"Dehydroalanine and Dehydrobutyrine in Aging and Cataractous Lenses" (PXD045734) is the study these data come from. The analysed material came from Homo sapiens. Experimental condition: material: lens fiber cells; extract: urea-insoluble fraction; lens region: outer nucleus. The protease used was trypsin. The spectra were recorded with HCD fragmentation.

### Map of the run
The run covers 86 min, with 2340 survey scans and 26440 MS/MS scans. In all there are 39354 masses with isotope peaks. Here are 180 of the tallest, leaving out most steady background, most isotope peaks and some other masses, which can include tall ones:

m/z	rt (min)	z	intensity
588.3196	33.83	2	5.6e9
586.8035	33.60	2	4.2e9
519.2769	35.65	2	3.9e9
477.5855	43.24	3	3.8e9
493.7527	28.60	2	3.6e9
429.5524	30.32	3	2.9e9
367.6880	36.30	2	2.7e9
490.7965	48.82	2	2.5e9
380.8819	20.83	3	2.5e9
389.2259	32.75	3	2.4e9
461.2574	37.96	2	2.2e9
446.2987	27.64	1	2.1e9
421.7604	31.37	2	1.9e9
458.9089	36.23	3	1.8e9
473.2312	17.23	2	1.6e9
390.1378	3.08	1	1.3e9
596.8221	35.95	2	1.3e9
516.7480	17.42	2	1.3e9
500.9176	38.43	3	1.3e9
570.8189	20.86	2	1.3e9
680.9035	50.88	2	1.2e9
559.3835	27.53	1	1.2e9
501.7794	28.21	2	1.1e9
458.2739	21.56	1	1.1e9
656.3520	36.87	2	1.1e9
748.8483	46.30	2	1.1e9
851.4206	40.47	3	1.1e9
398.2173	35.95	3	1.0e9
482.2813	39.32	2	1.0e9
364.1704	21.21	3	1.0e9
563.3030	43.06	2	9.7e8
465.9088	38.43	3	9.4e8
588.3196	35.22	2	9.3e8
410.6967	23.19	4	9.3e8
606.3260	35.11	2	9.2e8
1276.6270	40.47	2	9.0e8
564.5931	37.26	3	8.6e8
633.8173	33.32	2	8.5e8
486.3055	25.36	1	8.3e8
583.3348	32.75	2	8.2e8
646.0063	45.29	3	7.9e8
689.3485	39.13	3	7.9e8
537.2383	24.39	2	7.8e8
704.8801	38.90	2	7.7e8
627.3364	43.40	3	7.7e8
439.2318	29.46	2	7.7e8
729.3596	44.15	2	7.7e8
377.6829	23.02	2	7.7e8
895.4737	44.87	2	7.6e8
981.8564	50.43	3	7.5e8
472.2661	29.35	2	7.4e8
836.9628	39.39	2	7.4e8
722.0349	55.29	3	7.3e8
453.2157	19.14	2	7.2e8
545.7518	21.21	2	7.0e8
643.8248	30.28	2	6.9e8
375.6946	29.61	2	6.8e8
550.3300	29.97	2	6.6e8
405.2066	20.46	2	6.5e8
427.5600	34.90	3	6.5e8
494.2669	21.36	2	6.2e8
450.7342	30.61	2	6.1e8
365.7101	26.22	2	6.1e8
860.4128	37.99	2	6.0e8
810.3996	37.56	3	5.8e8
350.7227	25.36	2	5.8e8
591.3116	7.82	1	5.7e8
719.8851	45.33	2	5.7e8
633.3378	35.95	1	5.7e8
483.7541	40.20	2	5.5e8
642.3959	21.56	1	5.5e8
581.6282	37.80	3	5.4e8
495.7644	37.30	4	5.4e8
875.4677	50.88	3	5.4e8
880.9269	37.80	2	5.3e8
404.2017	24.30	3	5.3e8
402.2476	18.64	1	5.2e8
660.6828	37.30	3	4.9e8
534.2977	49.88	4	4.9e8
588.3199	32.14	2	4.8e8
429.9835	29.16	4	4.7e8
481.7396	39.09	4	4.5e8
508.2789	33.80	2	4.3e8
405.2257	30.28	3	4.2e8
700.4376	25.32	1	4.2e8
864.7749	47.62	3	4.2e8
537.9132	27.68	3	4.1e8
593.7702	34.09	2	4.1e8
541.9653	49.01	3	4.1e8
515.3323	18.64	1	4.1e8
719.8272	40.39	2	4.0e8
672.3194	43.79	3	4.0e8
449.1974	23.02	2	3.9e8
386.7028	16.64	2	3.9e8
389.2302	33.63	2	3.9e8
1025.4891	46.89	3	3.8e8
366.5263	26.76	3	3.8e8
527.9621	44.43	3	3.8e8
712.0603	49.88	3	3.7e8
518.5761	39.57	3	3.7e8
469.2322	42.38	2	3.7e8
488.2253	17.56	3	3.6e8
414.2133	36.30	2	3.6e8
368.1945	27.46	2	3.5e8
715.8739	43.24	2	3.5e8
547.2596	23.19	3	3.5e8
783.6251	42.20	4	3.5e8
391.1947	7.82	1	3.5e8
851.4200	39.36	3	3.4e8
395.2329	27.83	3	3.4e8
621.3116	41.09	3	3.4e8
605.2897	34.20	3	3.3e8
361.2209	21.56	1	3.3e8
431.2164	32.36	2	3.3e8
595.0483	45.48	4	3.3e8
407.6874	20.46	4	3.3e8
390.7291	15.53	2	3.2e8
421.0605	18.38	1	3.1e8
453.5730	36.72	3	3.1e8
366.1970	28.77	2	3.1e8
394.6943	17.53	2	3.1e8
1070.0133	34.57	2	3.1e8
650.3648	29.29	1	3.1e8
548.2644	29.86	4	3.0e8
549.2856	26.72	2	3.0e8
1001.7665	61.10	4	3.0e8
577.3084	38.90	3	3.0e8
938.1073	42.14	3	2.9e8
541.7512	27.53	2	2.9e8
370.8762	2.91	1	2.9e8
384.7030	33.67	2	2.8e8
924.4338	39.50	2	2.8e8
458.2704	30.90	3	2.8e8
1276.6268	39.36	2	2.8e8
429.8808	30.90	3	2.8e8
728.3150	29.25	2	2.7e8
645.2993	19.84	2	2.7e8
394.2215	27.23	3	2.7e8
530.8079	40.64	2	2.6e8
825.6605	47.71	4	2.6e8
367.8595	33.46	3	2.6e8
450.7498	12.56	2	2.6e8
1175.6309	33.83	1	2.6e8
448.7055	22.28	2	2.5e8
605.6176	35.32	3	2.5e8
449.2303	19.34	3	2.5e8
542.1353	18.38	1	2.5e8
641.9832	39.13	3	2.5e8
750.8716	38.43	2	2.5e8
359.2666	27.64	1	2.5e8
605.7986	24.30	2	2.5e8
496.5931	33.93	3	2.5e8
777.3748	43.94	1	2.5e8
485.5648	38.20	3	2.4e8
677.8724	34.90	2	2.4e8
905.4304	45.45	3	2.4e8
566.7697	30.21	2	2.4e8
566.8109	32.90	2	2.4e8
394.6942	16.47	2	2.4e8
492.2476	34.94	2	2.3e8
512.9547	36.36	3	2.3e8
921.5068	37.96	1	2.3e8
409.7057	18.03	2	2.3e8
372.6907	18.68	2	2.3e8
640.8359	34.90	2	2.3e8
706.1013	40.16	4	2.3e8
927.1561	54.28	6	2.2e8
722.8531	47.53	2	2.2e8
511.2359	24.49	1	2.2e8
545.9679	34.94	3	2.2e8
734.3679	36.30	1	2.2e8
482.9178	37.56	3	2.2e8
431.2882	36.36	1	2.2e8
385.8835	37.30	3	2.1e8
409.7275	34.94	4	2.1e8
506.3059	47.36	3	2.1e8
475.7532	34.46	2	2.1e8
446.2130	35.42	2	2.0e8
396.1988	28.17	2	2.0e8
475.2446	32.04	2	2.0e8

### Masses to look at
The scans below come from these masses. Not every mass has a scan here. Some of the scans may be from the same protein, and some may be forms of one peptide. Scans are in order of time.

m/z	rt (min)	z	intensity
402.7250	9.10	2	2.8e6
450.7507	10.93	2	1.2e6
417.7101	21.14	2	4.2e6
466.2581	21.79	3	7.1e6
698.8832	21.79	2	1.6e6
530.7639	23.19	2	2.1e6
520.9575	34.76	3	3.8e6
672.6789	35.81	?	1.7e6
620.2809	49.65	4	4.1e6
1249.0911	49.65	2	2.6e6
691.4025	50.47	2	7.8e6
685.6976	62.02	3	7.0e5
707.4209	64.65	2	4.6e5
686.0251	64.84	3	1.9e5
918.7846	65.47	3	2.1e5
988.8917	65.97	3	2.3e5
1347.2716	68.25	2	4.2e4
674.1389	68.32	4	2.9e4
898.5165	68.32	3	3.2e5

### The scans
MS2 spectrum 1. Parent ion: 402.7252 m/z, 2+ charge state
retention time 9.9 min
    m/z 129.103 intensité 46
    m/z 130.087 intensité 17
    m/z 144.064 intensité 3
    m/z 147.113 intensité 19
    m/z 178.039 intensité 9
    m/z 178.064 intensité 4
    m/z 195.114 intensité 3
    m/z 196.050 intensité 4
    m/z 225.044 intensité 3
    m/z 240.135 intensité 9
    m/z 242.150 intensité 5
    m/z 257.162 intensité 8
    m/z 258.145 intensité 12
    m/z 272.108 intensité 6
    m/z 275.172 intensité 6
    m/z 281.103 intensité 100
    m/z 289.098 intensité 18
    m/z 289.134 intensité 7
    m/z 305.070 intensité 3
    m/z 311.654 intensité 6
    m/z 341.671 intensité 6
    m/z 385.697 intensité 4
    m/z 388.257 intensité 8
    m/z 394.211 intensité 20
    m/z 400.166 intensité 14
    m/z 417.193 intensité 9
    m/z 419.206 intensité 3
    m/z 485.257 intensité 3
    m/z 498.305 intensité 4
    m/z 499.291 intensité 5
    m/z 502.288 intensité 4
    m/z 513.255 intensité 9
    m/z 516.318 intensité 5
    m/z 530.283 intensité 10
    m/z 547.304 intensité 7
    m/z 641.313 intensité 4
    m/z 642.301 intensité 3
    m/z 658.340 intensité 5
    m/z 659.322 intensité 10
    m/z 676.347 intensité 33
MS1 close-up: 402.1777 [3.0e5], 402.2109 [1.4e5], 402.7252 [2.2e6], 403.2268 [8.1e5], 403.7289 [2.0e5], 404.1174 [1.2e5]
Leading candidate: KC[Carbamidomethyl]QIAGK, probability 60%; KC[Carbamidomethyl]IQAGK, probability 10%
The peaks leave doubt about the order of one residue pair.
Ions assigned for the first candidate: y_1 at 147.113; y_3 at 275.172; y_4 at 388.257; y_5 at 516.318; y_6 at 676.347; b_2 at 289.134; b_3 at 417.193; b_4 at 530.283; b_6 at 658.340; y_1-18 at 129.103; y_1-17 at 130.087; y_3-18 at 257.162; y_3-17 at 258.145; y_5-17 at 499.291; y_6-17 at 659.322; b_2-17 at 272.108; b_3-17 at 400.166; b_4-17 at 513.255; b_6-17 at 641.313; precursor-17^2 at 394.211; int. QI at 242.150; int. C[Carbamidomethyl]Q at 289.098

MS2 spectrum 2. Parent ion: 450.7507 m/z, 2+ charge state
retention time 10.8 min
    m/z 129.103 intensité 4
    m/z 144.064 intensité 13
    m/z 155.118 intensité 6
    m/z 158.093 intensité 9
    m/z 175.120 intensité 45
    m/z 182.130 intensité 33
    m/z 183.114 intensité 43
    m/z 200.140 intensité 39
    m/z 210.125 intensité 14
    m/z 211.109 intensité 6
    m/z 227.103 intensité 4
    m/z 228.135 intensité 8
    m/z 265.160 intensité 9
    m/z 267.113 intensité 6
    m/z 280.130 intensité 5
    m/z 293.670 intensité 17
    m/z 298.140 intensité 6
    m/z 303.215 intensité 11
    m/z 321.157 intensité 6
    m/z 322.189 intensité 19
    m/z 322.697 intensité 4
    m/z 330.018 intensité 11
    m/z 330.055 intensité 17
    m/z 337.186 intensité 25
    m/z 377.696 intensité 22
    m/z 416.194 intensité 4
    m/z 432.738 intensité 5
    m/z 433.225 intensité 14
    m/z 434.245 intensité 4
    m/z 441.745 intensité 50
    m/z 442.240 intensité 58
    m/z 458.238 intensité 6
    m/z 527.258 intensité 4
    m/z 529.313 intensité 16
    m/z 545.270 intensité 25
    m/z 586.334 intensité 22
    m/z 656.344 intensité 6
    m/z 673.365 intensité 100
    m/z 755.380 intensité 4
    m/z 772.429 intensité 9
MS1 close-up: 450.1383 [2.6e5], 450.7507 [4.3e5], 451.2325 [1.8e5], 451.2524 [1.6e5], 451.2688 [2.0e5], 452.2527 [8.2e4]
Leading candidate: [Carbamidomethyl]-AVSGKEPR, probability 80%
Protein: 26S proteasome non-ATPase regulatory subunit 3 (PSMD3, O43242), if the peptide is right
Ions assigned: y_1 at 175.120; y_4 at 529.313; y_4^2 at 265.160; y_5 at 586.334; y_5^2 at 293.670; y_6 at 673.365; y_6^2 at 337.186; y_7 at 772.429; b_2 at 228.135; y_1-17 at 158.093; y_6-17 at 656.344; b_2-18 at 210.125; a_2 at 200.140; precursor-18^2 at 441.745; precursor-17^2 at 442.240; int. EP at 227.103

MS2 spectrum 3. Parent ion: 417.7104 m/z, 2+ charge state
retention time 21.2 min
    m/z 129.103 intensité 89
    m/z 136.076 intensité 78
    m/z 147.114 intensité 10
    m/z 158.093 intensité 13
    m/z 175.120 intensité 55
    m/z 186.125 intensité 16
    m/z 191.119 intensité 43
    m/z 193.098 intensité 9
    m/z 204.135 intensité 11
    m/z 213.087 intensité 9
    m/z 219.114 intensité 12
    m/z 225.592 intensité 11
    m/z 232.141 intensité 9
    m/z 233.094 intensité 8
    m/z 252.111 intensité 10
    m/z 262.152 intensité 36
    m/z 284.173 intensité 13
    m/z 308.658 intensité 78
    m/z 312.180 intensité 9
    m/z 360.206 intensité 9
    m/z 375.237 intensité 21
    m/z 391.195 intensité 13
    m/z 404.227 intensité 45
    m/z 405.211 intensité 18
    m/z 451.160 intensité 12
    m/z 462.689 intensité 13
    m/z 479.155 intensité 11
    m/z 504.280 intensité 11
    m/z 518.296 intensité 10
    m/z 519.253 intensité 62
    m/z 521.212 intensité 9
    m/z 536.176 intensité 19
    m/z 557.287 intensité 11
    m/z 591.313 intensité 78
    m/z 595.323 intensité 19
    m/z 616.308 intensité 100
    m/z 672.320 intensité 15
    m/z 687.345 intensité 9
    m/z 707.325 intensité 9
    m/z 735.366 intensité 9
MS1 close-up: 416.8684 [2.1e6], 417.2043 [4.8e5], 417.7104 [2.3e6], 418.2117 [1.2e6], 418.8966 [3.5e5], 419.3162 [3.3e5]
Leading candidate: FAPN[Deamidated]QTR, probability 75%; FAPNQ[Deamidated]TR, probability 25%
These differ only in where the modification sits.
Protein: Band 4.1-like protein 1 (EPB41L1, Q9H4G0)
Ions assigned for the first candidate: y_1 at 175.120; y_3 at 404.227; y_4 at 519.253; y_5 at 616.308; y_5^2 at 308.658; y_6 at 687.345; b_2 at 219.114; y_1-17 at 158.093; a_2 at 191.119; int. PN[Deamidated] at 213.087

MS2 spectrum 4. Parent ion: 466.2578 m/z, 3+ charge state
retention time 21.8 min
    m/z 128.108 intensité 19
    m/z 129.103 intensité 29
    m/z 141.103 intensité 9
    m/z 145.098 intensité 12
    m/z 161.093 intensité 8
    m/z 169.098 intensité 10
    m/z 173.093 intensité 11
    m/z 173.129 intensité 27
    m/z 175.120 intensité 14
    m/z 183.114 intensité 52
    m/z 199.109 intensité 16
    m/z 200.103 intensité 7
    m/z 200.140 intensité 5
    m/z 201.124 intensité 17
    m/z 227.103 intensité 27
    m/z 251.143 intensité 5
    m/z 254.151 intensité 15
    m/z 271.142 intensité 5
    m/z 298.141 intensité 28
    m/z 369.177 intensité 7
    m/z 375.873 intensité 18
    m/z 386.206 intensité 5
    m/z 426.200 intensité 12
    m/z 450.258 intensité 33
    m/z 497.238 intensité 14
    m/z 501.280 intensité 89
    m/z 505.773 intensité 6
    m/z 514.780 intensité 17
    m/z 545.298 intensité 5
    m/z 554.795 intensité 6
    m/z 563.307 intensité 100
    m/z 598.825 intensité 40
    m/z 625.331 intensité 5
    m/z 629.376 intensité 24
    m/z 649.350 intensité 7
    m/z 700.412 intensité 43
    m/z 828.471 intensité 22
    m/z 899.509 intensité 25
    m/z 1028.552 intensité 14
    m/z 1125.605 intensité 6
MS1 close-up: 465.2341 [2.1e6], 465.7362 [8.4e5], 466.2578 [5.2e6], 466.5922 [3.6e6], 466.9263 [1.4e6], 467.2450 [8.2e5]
Leading candidate: VTAPEAQAKPSAAR, probability 99%
Protein: Sodium/potassium/calcium exchanger 2 (SLC24A2, Q9UI40)
Ions assigned: y_1 at 175.120; y_5 at 501.280; y_5^2 at 251.143; y_6 at 629.376; y_7 at 700.412; y_8 at 828.471; y_9 at 899.509; y_9^2 at 450.258; y_10 at 1028.552; y_10^2 at 514.780; y_11 at 1125.605; y_11^2 at 563.307; y_11^3 at 375.873; y_12^2 at 598.825; y_13^2 at 649.350; b_2 at 201.124; y_10-18^2 at 505.773; y_11-17^2 at 554.795; b_2-18 at 183.114; b_3-18 at 254.151; a_2 at 173.129; int. AP-28 at 141.103; int. TA-28 at 145.098; int. AP at 169.098; int. TA at 173.093; int. PE-28 at 199.109; int. AQ at 200.103; int. AK at 200.140; int. PE at 227.103; int. AQA at 271.142; int. APE at 298.141; int. APEA at 369.177; int. PEAQ at 426.200; int. PEAQA at 497.238; int. PEAQAK at 625.331

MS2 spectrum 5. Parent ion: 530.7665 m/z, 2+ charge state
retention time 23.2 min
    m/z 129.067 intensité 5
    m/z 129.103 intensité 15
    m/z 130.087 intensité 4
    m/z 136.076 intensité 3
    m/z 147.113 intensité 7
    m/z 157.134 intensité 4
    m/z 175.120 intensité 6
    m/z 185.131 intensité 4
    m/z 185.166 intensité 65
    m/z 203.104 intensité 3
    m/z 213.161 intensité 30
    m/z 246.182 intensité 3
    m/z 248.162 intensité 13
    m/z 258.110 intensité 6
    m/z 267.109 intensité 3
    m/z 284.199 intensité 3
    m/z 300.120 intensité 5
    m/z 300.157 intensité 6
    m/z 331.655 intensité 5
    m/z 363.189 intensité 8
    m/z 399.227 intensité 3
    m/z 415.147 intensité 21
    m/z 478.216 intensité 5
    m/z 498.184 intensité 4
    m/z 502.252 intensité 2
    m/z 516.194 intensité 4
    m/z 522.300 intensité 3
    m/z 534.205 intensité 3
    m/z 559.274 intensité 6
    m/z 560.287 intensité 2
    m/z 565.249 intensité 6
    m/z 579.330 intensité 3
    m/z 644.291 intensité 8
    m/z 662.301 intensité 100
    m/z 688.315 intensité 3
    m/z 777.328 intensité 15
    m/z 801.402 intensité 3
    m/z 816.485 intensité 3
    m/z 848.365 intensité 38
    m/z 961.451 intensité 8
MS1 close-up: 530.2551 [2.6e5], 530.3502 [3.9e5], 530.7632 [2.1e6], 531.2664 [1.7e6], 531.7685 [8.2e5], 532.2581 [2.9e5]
Leading candidate: VLADPSDDTK, probability 90%
Protein: Plectin (PLEC, Q15149) (or a close relative)
Ions assigned: y_1 at 147.113; y_2 at 248.162; y_3 at 363.189; y_4 at 478.216; y_5 at 565.249; y_6 at 662.301; y_6^2 at 331.655; y_7 at 777.328; y_8 at 848.365; y_9 at 961.451; b_2 at 213.161; b_3 at 284.199; b_4 at 399.227; y_1-18 at 129.103; y_1-17 at 130.087; y_6-18 at 644.291; a_2 at 185.166; int. LA-28 at 157.134; int. LA at 185.131; int. DPS at 300.120; int. LAD at 300.157; int. DPSD at 415.147; int. PSDDT at 516.194

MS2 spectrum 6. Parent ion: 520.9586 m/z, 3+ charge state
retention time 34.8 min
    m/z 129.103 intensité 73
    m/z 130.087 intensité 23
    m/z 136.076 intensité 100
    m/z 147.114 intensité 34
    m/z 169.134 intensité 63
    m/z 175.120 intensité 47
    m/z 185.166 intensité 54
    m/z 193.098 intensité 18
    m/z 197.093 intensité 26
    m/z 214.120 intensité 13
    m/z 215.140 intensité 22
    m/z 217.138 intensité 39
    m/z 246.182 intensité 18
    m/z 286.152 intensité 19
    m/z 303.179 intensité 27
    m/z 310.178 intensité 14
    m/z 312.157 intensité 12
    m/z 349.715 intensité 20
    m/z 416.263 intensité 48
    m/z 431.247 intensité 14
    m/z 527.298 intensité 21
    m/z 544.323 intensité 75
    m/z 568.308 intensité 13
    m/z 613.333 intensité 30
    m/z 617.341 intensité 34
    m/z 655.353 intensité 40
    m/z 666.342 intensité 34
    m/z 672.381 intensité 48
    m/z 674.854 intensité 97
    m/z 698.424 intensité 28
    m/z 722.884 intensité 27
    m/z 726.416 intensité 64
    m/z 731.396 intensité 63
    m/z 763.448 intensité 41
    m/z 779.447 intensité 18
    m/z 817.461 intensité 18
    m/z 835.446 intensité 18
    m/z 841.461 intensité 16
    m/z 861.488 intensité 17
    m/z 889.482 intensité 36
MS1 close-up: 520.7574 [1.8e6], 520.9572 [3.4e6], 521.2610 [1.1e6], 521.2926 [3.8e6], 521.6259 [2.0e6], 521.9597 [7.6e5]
Leading candidate: VIDRELYQQLQR, probability 99%
Protein: Plectin (PLEC, Q15149)
Ions assigned: y_1 at 175.120; y_2 at 303.179; y_3 at 416.263; y_4 at 544.323; y_5 at 672.381; y_6 at 835.446; y_9^2 at 617.341; y_10^2 at 674.854; y_11^2 at 731.396; b_5 at 613.333; b_6 at 726.416; b_7 at 889.482; y_2-17 at 286.152; y_4-17 at 527.298; y_5-17 at 655.353; y_10-17^2 at 666.342; y_11-17^2 at 722.884; b_3-18 at 310.178; a_2 at 185.166; a_6 at 698.424; a_7 at 861.488; Imm-Y at 136.076

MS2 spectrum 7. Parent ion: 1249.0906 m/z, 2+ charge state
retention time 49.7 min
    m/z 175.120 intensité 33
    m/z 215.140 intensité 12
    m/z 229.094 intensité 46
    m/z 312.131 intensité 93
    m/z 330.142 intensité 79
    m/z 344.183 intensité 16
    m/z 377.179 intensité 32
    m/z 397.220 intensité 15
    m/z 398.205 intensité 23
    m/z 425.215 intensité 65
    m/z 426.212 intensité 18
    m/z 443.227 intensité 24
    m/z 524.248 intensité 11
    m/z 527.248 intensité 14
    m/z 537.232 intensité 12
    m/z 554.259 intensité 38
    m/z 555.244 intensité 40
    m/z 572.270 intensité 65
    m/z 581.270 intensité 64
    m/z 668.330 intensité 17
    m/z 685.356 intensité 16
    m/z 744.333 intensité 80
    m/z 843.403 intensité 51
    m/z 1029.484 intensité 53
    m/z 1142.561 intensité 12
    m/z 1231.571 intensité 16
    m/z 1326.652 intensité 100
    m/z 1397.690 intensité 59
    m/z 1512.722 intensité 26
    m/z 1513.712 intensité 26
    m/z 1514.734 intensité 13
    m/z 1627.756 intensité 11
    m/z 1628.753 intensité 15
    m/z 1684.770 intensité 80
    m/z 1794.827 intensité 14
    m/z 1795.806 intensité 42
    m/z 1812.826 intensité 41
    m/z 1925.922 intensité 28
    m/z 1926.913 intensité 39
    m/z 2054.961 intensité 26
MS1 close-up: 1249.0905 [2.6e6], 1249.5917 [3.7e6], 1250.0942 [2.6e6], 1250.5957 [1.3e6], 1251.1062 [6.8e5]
Leading candidate: [Carbamidomethyl]-GNTIEIQGDDAPSLWVYGFSDR, probability 65%
Protein: Beta-crystallin B1 (CRYBB1, P53674), if the peptide is right
Ions assigned: y_1 at 175.120; y_3 at 377.179; y_4 at 524.248; y_5 at 581.270; y_6 at 744.333; y_7 at 843.403; y_8 at 1029.484; y_9 at 1142.561; y_11 at 1326.652; y_12 at 1397.690; y_13 at 1512.722; y_14 at 1627.756; y_15 at 1684.770; y_16 at 1812.826; y_17 at 1925.922; y_18 at 2054.961; b_2 at 229.094; b_3 at 330.142; b_4 at 443.227; b_5 at 572.270; b_6 at 685.356; y_16-18 at 1794.827; y_16-17 at 1795.806; b_3-18 at 312.131; b_4-18 at 425.215; b_5-18 at 554.259; b_5-17 at 555.244; b_6-17 at 668.330; int. TI at 215.140; int. TIE at 344.183; y_14 isotope at 1628.753; y_17 isotope at 1926.913

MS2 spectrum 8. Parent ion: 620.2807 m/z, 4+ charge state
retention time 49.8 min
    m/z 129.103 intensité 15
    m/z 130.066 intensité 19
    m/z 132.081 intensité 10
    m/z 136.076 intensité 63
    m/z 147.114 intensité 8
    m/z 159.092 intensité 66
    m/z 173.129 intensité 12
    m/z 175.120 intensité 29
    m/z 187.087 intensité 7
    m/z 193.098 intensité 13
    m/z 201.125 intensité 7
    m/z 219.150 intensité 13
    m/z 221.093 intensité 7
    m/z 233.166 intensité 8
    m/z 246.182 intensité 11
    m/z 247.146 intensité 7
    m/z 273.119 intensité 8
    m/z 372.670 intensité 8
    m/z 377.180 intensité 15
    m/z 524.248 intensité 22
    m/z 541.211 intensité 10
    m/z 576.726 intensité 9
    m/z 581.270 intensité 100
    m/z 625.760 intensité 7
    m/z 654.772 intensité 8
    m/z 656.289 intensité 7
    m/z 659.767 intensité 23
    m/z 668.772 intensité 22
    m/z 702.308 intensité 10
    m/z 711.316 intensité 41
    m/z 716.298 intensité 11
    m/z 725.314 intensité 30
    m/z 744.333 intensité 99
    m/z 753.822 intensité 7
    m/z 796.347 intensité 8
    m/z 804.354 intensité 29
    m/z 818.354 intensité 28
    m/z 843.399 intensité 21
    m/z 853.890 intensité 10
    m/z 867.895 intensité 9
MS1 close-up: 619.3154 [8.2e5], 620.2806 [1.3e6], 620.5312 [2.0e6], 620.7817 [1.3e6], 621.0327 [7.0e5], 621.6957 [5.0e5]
Leading candidate: GNTIEIQGDDAPSLWVYGFSDR and a potassium ion in place of a proton (+37.956 Da), position not fixed by the fragments, probability 40%
Protein: Beta-crystallin B1 (CRYBB1, P53674), if the peptide is right
Ions assigned: y_1 at 175.120; y_3 at 377.180; y_4 at 524.248; y_5 at 581.270; y_6 at 744.333; y_6^2 at 372.670; y_7 at 843.399; b_3 at 273.119; int. SL-28 at 173.129; int. YG-28 at 193.098; int. SL at 201.125; int. YG at 221.093; Imm-Y at 136.076; Imm-W at 159.092

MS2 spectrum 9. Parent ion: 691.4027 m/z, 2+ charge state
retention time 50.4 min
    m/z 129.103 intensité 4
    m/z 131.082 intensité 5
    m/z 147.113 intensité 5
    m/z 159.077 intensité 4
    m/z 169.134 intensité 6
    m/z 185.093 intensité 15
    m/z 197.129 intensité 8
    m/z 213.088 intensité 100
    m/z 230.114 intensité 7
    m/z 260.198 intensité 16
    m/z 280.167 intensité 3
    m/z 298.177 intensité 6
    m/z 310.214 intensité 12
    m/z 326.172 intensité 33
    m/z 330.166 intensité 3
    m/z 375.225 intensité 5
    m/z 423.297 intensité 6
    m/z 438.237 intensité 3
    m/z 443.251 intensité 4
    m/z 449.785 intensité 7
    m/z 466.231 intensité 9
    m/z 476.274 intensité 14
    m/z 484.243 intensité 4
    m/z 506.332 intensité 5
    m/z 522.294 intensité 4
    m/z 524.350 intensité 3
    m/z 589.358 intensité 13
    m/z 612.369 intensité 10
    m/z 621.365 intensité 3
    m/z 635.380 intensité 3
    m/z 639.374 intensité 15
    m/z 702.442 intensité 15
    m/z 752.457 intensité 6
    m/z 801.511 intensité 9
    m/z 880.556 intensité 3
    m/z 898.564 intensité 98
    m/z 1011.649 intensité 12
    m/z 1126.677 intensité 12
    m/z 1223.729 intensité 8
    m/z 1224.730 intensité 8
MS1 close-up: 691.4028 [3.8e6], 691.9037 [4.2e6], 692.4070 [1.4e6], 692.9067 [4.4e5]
Leading candidate: GTPDLPVLLTDLK, probability 99%
Protein: Aldehyde dehydrogenase 1A1 (ALDH1A1, P00352)
Ions assigned: y_1 at 147.113; y_2 at 260.198; y_3 at 375.225; y_4 at 476.274; y_5 at 589.358; y_6 at 702.442; y_7 at 801.511; y_8 at 898.564; y_8^2 at 449.785; y_9 at 1011.649; y_9^2 at 506.332; y_10 at 1126.677; y_11 at 1223.729; y_11^2 at 612.369; b_2 at 159.077; b_5 at 484.243; y_1-18 at 129.103; y_8-18 at 880.556; b_5-18 at 466.231; a_2 at 131.082; int. PV-28 at 169.134; int. PD-28 at 185.093; int. PV at 197.129; int. PD at 213.088; int. LPV at 310.214; int. PDL at 326.172; int. LTD at 330.166; int. LPVL at 423.297; int. LLTD at 443.251; int. PDLPV at 522.294; int. PVLLT at 524.350; int. PDLPVL at 635.380; int. PVLLTD at 639.374; y_11 isotope at 1224.730

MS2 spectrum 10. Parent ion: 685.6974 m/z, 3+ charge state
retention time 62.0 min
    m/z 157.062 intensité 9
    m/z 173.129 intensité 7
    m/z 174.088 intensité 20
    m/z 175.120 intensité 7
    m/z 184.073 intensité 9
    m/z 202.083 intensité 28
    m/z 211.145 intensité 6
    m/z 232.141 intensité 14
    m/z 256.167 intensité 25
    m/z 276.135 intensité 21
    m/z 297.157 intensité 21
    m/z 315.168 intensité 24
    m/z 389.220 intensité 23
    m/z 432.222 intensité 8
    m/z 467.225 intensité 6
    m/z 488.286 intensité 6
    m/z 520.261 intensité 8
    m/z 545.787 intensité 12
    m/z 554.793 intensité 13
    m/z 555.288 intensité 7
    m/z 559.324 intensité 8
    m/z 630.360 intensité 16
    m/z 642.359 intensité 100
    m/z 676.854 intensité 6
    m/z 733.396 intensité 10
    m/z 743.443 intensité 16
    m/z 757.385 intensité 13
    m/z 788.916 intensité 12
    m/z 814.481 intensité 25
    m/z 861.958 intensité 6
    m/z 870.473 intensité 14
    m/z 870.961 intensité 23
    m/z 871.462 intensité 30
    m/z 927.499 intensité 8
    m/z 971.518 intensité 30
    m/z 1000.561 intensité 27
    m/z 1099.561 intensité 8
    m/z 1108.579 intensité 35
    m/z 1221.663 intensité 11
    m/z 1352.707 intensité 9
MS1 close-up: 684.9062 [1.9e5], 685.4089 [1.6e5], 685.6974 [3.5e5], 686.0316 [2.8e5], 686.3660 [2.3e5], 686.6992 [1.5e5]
Leading candidate: NSIFQLMIHTLDPLAEGR, probability 99%
Protein: a variant or close relative of Sodium/potassium/calcium exchanger 2 (SLC24A2, Q9UI40)
Ions assigned: y_1 at 175.120; y_2 at 232.141; y_4 at 432.222; y_6 at 642.359; y_7 at 757.385; y_8 at 870.473; y_9 at 971.518; y_10 at 1108.579; y_10^2 at 554.793; y_11 at 1221.663; y_12 at 1352.707; y_12^2 at 676.854; y_13^2 at 733.396; y_15^2 at 870.961; y_16^2 at 927.499; b_2 at 202.083; b_3 at 315.168; y_10-18^2 at 545.787; y_14-17^2 at 788.916; y_15-18^2 at 861.958; b_2-18 at 184.073; b_3-18 at 297.157; a_2 at 174.088; int. PL at 211.145; int. FQ at 276.135; int. IFQ at 389.220; int. HTLD at 467.225; int. FQLM at 520.261; y_15^2 isotope at 871.462

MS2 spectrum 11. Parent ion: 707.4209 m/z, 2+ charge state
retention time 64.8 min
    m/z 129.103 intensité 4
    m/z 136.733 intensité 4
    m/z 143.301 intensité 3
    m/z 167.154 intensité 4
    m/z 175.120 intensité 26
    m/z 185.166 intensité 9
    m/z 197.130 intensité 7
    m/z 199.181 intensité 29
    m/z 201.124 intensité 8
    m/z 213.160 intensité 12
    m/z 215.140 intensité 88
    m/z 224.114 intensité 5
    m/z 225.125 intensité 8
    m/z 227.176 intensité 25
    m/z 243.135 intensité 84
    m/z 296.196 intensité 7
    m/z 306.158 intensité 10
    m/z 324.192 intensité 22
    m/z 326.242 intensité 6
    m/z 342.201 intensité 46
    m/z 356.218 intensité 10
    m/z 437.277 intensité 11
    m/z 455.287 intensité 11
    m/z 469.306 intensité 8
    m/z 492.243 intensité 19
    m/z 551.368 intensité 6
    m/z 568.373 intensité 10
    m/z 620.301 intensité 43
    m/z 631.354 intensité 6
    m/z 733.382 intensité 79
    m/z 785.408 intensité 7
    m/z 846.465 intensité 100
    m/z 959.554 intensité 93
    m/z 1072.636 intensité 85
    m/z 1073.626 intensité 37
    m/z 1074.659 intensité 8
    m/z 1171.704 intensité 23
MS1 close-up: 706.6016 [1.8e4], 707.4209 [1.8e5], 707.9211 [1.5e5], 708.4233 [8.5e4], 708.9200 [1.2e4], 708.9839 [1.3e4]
Leading candidate: ELVLLLLQWMR, probability 99%
Protein: Plectin (PLEC, Q15149)
Ions assigned: y_1 at 175.120; y_2 at 306.158; y_3 at 492.243; y_4 at 620.301; y_5 at 733.382; y_6 at 846.465; y_7 at 959.554; y_8 at 1072.636; y_9 at 1171.704; b_2 at 243.135; b_3 at 342.201; b_4 at 455.287; b_5 at 568.373; b_2-18 at 225.125; b_3-18 at 324.192; b_4-18 at 437.277; a_2 at 215.140; int. LV-28 at 185.166; int. LL-28 at 199.181; int. LV at 213.160; int. LL at 227.176; int. LVL at 326.242

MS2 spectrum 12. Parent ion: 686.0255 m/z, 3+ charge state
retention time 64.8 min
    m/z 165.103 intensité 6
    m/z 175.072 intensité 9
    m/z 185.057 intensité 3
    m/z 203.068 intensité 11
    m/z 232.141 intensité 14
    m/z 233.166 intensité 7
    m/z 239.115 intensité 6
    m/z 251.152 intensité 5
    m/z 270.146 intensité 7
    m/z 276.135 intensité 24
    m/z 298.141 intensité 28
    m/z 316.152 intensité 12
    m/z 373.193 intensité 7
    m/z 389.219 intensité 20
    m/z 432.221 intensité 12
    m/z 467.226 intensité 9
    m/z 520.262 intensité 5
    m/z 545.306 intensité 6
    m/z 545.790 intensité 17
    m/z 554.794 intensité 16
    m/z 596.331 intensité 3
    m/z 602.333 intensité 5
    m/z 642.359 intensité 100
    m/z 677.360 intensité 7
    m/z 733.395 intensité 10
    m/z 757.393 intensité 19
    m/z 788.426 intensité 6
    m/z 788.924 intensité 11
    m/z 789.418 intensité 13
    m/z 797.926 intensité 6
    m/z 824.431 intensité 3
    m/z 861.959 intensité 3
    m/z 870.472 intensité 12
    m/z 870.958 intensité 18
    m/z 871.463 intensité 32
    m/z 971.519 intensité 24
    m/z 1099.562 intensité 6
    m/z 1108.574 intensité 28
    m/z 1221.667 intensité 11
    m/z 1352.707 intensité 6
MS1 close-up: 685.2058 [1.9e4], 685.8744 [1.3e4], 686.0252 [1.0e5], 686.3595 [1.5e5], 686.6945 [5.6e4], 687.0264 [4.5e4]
Against scan 10, the neutral mass is about 0.98 Da heavier. Recurring here: that scan's y_8, y_9, y_10, y_10^2, y_11, y_12, y_13^2 and y_15^2. Moved by the same mass: scan 10's b_2 to 203.068, b_3 to 316.152.
Leading candidate: N[Deamidated]SIFQLMIHTLDPLAEGR, probability 98%
Protein: a variant or close relative of Sodium/potassium/calcium exchanger 2 (SLC24A2, Q9UI40)
Ions assigned: y_2 at 232.141; y_4 at 432.221; y_5 at 545.306; y_6 at 642.359; y_7 at 757.393; y_8 at 870.472; y_9 at 971.519; y_10 at 1108.574; y_10^2 at 554.794; y_11 at 1221.667; y_12 at 1352.707; y_13^2 at 733.395; y_15^2 at 870.958; b_2 at 203.068; b_3 at 316.152; y_10-18^2 at 545.790; y_11-18^2 at 602.333; y_14-18^2 at 788.426; y_14-17^2 at 788.924; y_15-18^2 at 861.959; b_2-18 at 185.057; b_3-18 at 298.141; a_2 at 175.072; int. HT at 239.115; int. IH at 251.152; int. FQ at 276.135; int. QLM at 373.193; int. IFQ at 389.219; int. HTLD at 467.226; int. FQLM at 520.262; y_15^2 isotope at 871.463

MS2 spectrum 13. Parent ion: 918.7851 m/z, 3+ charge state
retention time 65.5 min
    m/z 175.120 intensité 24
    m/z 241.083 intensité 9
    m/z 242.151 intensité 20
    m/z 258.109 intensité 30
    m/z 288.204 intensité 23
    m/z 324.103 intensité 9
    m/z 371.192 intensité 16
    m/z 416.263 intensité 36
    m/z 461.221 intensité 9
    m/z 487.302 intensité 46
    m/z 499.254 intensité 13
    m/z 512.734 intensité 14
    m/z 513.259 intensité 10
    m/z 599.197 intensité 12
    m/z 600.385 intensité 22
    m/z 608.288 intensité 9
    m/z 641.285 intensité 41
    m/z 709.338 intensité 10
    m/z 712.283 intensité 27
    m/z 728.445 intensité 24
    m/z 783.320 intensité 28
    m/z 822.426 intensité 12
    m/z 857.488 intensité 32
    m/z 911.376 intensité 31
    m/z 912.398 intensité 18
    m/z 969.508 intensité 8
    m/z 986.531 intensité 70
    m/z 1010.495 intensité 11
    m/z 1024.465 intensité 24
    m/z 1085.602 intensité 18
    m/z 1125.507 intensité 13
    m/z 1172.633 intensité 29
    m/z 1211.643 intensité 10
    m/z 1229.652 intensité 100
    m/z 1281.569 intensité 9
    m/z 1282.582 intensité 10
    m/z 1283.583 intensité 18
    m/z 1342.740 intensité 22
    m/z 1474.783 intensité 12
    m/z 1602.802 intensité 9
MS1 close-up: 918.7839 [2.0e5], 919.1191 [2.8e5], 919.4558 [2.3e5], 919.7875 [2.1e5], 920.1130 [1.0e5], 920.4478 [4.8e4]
Leading candidate: YC[Carbamidomethyl]M[Oxidation]QLAQIQEMIGSVEEQLAQLR, probability 99%
Protein: Keratin, type I cytoskeletal 14 (KRT14, P02533) (or a close relative), a common contaminant
Ions assigned: y_1 at 175.120; y_2 at 288.204; y_3 at 416.263; y_4 at 487.302; y_5 at 600.385; y_6 at 728.445; y_7 at 857.488; y_8 at 986.531; y_9 at 1085.602; y_10 at 1172.633; y_11 at 1229.652; y_12 at 1342.740; b_2 at 324.103; b_4 at 599.197; b_5 at 712.283; b_6 at 783.320; b_7 at 911.376; b_8 at 1024.465; b_10 at 1281.569; y_8-17 at 969.508; y_11-18 at 1211.643; int. QL at 242.151; int. QE at 258.109; int. IQE at 371.192; int. QIQE at 499.254; b_10 isotope at 1282.582

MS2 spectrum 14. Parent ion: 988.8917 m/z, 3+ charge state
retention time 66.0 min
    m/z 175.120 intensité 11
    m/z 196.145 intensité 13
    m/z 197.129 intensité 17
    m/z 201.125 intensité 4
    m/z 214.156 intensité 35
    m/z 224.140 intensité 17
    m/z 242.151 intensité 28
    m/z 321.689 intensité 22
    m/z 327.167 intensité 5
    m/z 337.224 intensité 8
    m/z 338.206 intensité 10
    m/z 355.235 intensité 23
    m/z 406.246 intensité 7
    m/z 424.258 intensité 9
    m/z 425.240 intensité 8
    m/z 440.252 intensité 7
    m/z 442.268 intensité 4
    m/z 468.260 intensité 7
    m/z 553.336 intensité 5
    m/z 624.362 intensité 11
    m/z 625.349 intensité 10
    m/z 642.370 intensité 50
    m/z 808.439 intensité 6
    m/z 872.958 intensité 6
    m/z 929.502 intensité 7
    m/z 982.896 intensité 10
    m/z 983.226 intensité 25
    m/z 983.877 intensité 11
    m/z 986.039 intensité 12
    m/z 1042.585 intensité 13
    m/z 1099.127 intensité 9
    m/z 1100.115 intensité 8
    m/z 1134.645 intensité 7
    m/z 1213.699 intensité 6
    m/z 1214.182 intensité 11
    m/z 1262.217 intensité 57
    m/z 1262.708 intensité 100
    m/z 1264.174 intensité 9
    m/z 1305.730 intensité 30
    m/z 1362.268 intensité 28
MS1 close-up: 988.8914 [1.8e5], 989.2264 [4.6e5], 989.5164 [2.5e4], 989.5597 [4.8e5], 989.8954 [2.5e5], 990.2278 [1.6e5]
Leading candidate: QLLSPGTALILLEAQAASGFLLDPVRN[Deamidated]R, probability 85%
Protein: Plectin (PLEC, Q15149)
Ions assigned: y_1 at 175.120; y_5 at 642.370; y_5^2 at 321.689; y_15^2 at 808.439; y_16^2 at 872.958; y_17^2 at 929.502; y_18^2 at 986.039; y_19^2 at 1042.585; y_20^2 at 1099.127; y_21^2 at 1134.645; y_24^2 at 1262.217; y_25^2 at 1305.730; y_26^2 at 1362.268; b_2 at 242.151; b_3 at 355.235; b_4 at 442.268; y_5-17 at 625.349; b_2-18 at 224.140; b_3-18 at 337.224; b_3-17 at 338.206; b_4-18 at 424.258; b_4-17 at 425.240; a_2 at 214.156; precursor-18^3 at 982.896; precursor-17^3 at 983.226; int. PV at 197.129; int. LS at 201.125; int. PGTA at 327.167; int. PGTAL at 440.252; int. DPVR at 468.260; int. PGTALI at 553.336; y_24^2 isotope at 1262.708

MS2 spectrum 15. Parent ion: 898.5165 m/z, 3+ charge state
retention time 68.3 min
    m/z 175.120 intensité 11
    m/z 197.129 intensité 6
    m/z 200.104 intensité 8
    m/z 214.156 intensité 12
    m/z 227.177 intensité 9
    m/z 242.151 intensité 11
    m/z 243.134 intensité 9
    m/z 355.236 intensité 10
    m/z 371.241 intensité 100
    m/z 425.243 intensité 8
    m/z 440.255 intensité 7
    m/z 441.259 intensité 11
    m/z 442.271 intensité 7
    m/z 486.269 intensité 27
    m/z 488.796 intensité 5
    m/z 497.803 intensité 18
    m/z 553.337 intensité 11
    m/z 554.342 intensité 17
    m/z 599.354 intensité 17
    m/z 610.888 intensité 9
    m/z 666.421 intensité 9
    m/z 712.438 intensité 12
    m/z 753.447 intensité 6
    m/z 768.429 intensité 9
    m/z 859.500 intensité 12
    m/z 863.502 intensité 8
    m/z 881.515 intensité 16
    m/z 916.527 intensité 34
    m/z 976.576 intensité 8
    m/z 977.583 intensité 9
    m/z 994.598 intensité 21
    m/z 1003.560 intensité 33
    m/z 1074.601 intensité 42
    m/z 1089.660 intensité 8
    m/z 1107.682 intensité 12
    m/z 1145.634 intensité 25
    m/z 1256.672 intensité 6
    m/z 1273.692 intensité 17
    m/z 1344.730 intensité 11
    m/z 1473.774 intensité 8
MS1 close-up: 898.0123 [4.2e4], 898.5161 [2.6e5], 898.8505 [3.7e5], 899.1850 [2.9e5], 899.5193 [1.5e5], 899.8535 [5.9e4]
Relative to scan 14, this peptide measures about 271.13 Da lighter. Recurring here: scan 14's b_2, b_3, b_4 and y_1. Moved by the same mass: scan 14's y_5 to 371.241 (y_3 here).
Leading candidate: QLLSPGTALILLEAQAASGFLLDPVR, probability 99%
Protein: Plectin (PLEC, Q15149)
Ions assigned: y_1 at 175.120; y_3 at 371.241; y_4 at 486.269; y_5 at 599.354; y_6 at 712.438; y_7 at 859.500; y_8 at 916.527; y_9 at 1003.560; y_10 at 1074.601; y_11 at 1145.634; y_12 at 1273.692; y_13 at 1344.730; y_14 at 1473.774; b_2 at 242.151; b_3 at 355.236; b_4 at 442.271; b_8 at 768.429; b_9 at 881.515; b_10 at 994.598; b_11 at 1107.682; y_12-17 at 1256.672; b_4-17 at 425.243; b_9-18 at 863.502; a_2 at 214.156; int. PV at 197.129; int. AQ at 200.104; int. LL at 227.177; int. LE at 243.134; int. PGTAL at 440.255; int. PGTALI at 553.337

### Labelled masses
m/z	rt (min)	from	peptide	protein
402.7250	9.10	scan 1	KC[Carbamidomethyl]QIAGK (uncertain)	-
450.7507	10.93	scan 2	[Carbamidomethyl]-AVSGKEPR (uncertain)	PSMD3, if the peptide is right
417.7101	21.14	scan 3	FAPN[Deamidated]QTR (site uncertain)	EPB41L1
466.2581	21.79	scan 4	VTAPEAQAKPSAAR	SLC24A2
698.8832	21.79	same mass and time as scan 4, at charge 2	VTAPEAQAKPSAAR	SLC24A2
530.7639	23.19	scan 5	VLADPSDDTK	PLEC (or a close relative)
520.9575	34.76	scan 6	VIDRELYQQLQR	PLEC
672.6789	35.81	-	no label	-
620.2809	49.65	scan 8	GNTIEIQGDDAPSLWVYGFSDR, carrying a potassium ion in place of a proton (+37.956 Da) at an undetermined site (only a guess)	CRYBB1, if the peptide is right
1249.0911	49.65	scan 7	[Carbamidomethyl]-GNTIEIQGDDAPSLWVYGFSDR (uncertain)	CRYBB1, if the peptide is right
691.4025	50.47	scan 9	GTPDLPVLLTDLK	ALDH1A1
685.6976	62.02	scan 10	NSIFQLMIHTLDPLAEGR	a variant or close relative of SLC24A2
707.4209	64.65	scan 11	ELVLLLLQWMR	PLEC
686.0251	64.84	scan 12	N[Deamidated]SIFQLMIHTLDPLAEGR	a variant or close relative of SLC24A2
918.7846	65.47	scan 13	YC[Carbamidomethyl]M[Oxidation]QLAQIQEMIGSVEEQLAQLR	KRT14 (or a close relative), a contaminant
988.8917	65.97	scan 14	QLLSPGTALILLEAQAASGFLLDPVRN[Deamidated]R	PLEC
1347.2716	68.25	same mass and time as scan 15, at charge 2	QLLSPGTALILLEAQAASGFLLDPVR	PLEC
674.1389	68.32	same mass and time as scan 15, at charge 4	QLLSPGTALILLEAQAASGFLLDPVR	PLEC
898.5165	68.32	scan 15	QLLSPGTALILLEAQAASGFLLDPVR	PLEC

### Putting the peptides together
- Scans 4, 10 and 12: 2 peptides of Sodium/potassium/calcium exchanger 2 (SLC24A2, Q9UI40) or of its close relatives.
- Scans 5, 6, 11, 14 and 15: 5 peptides of Plectin (PLEC, Q15149). These scans cover residues 423-433, 2856-2883, 2979-2988 and 3128-3139 of its 4684 residues. 1 of the peptides could also come from a close relative.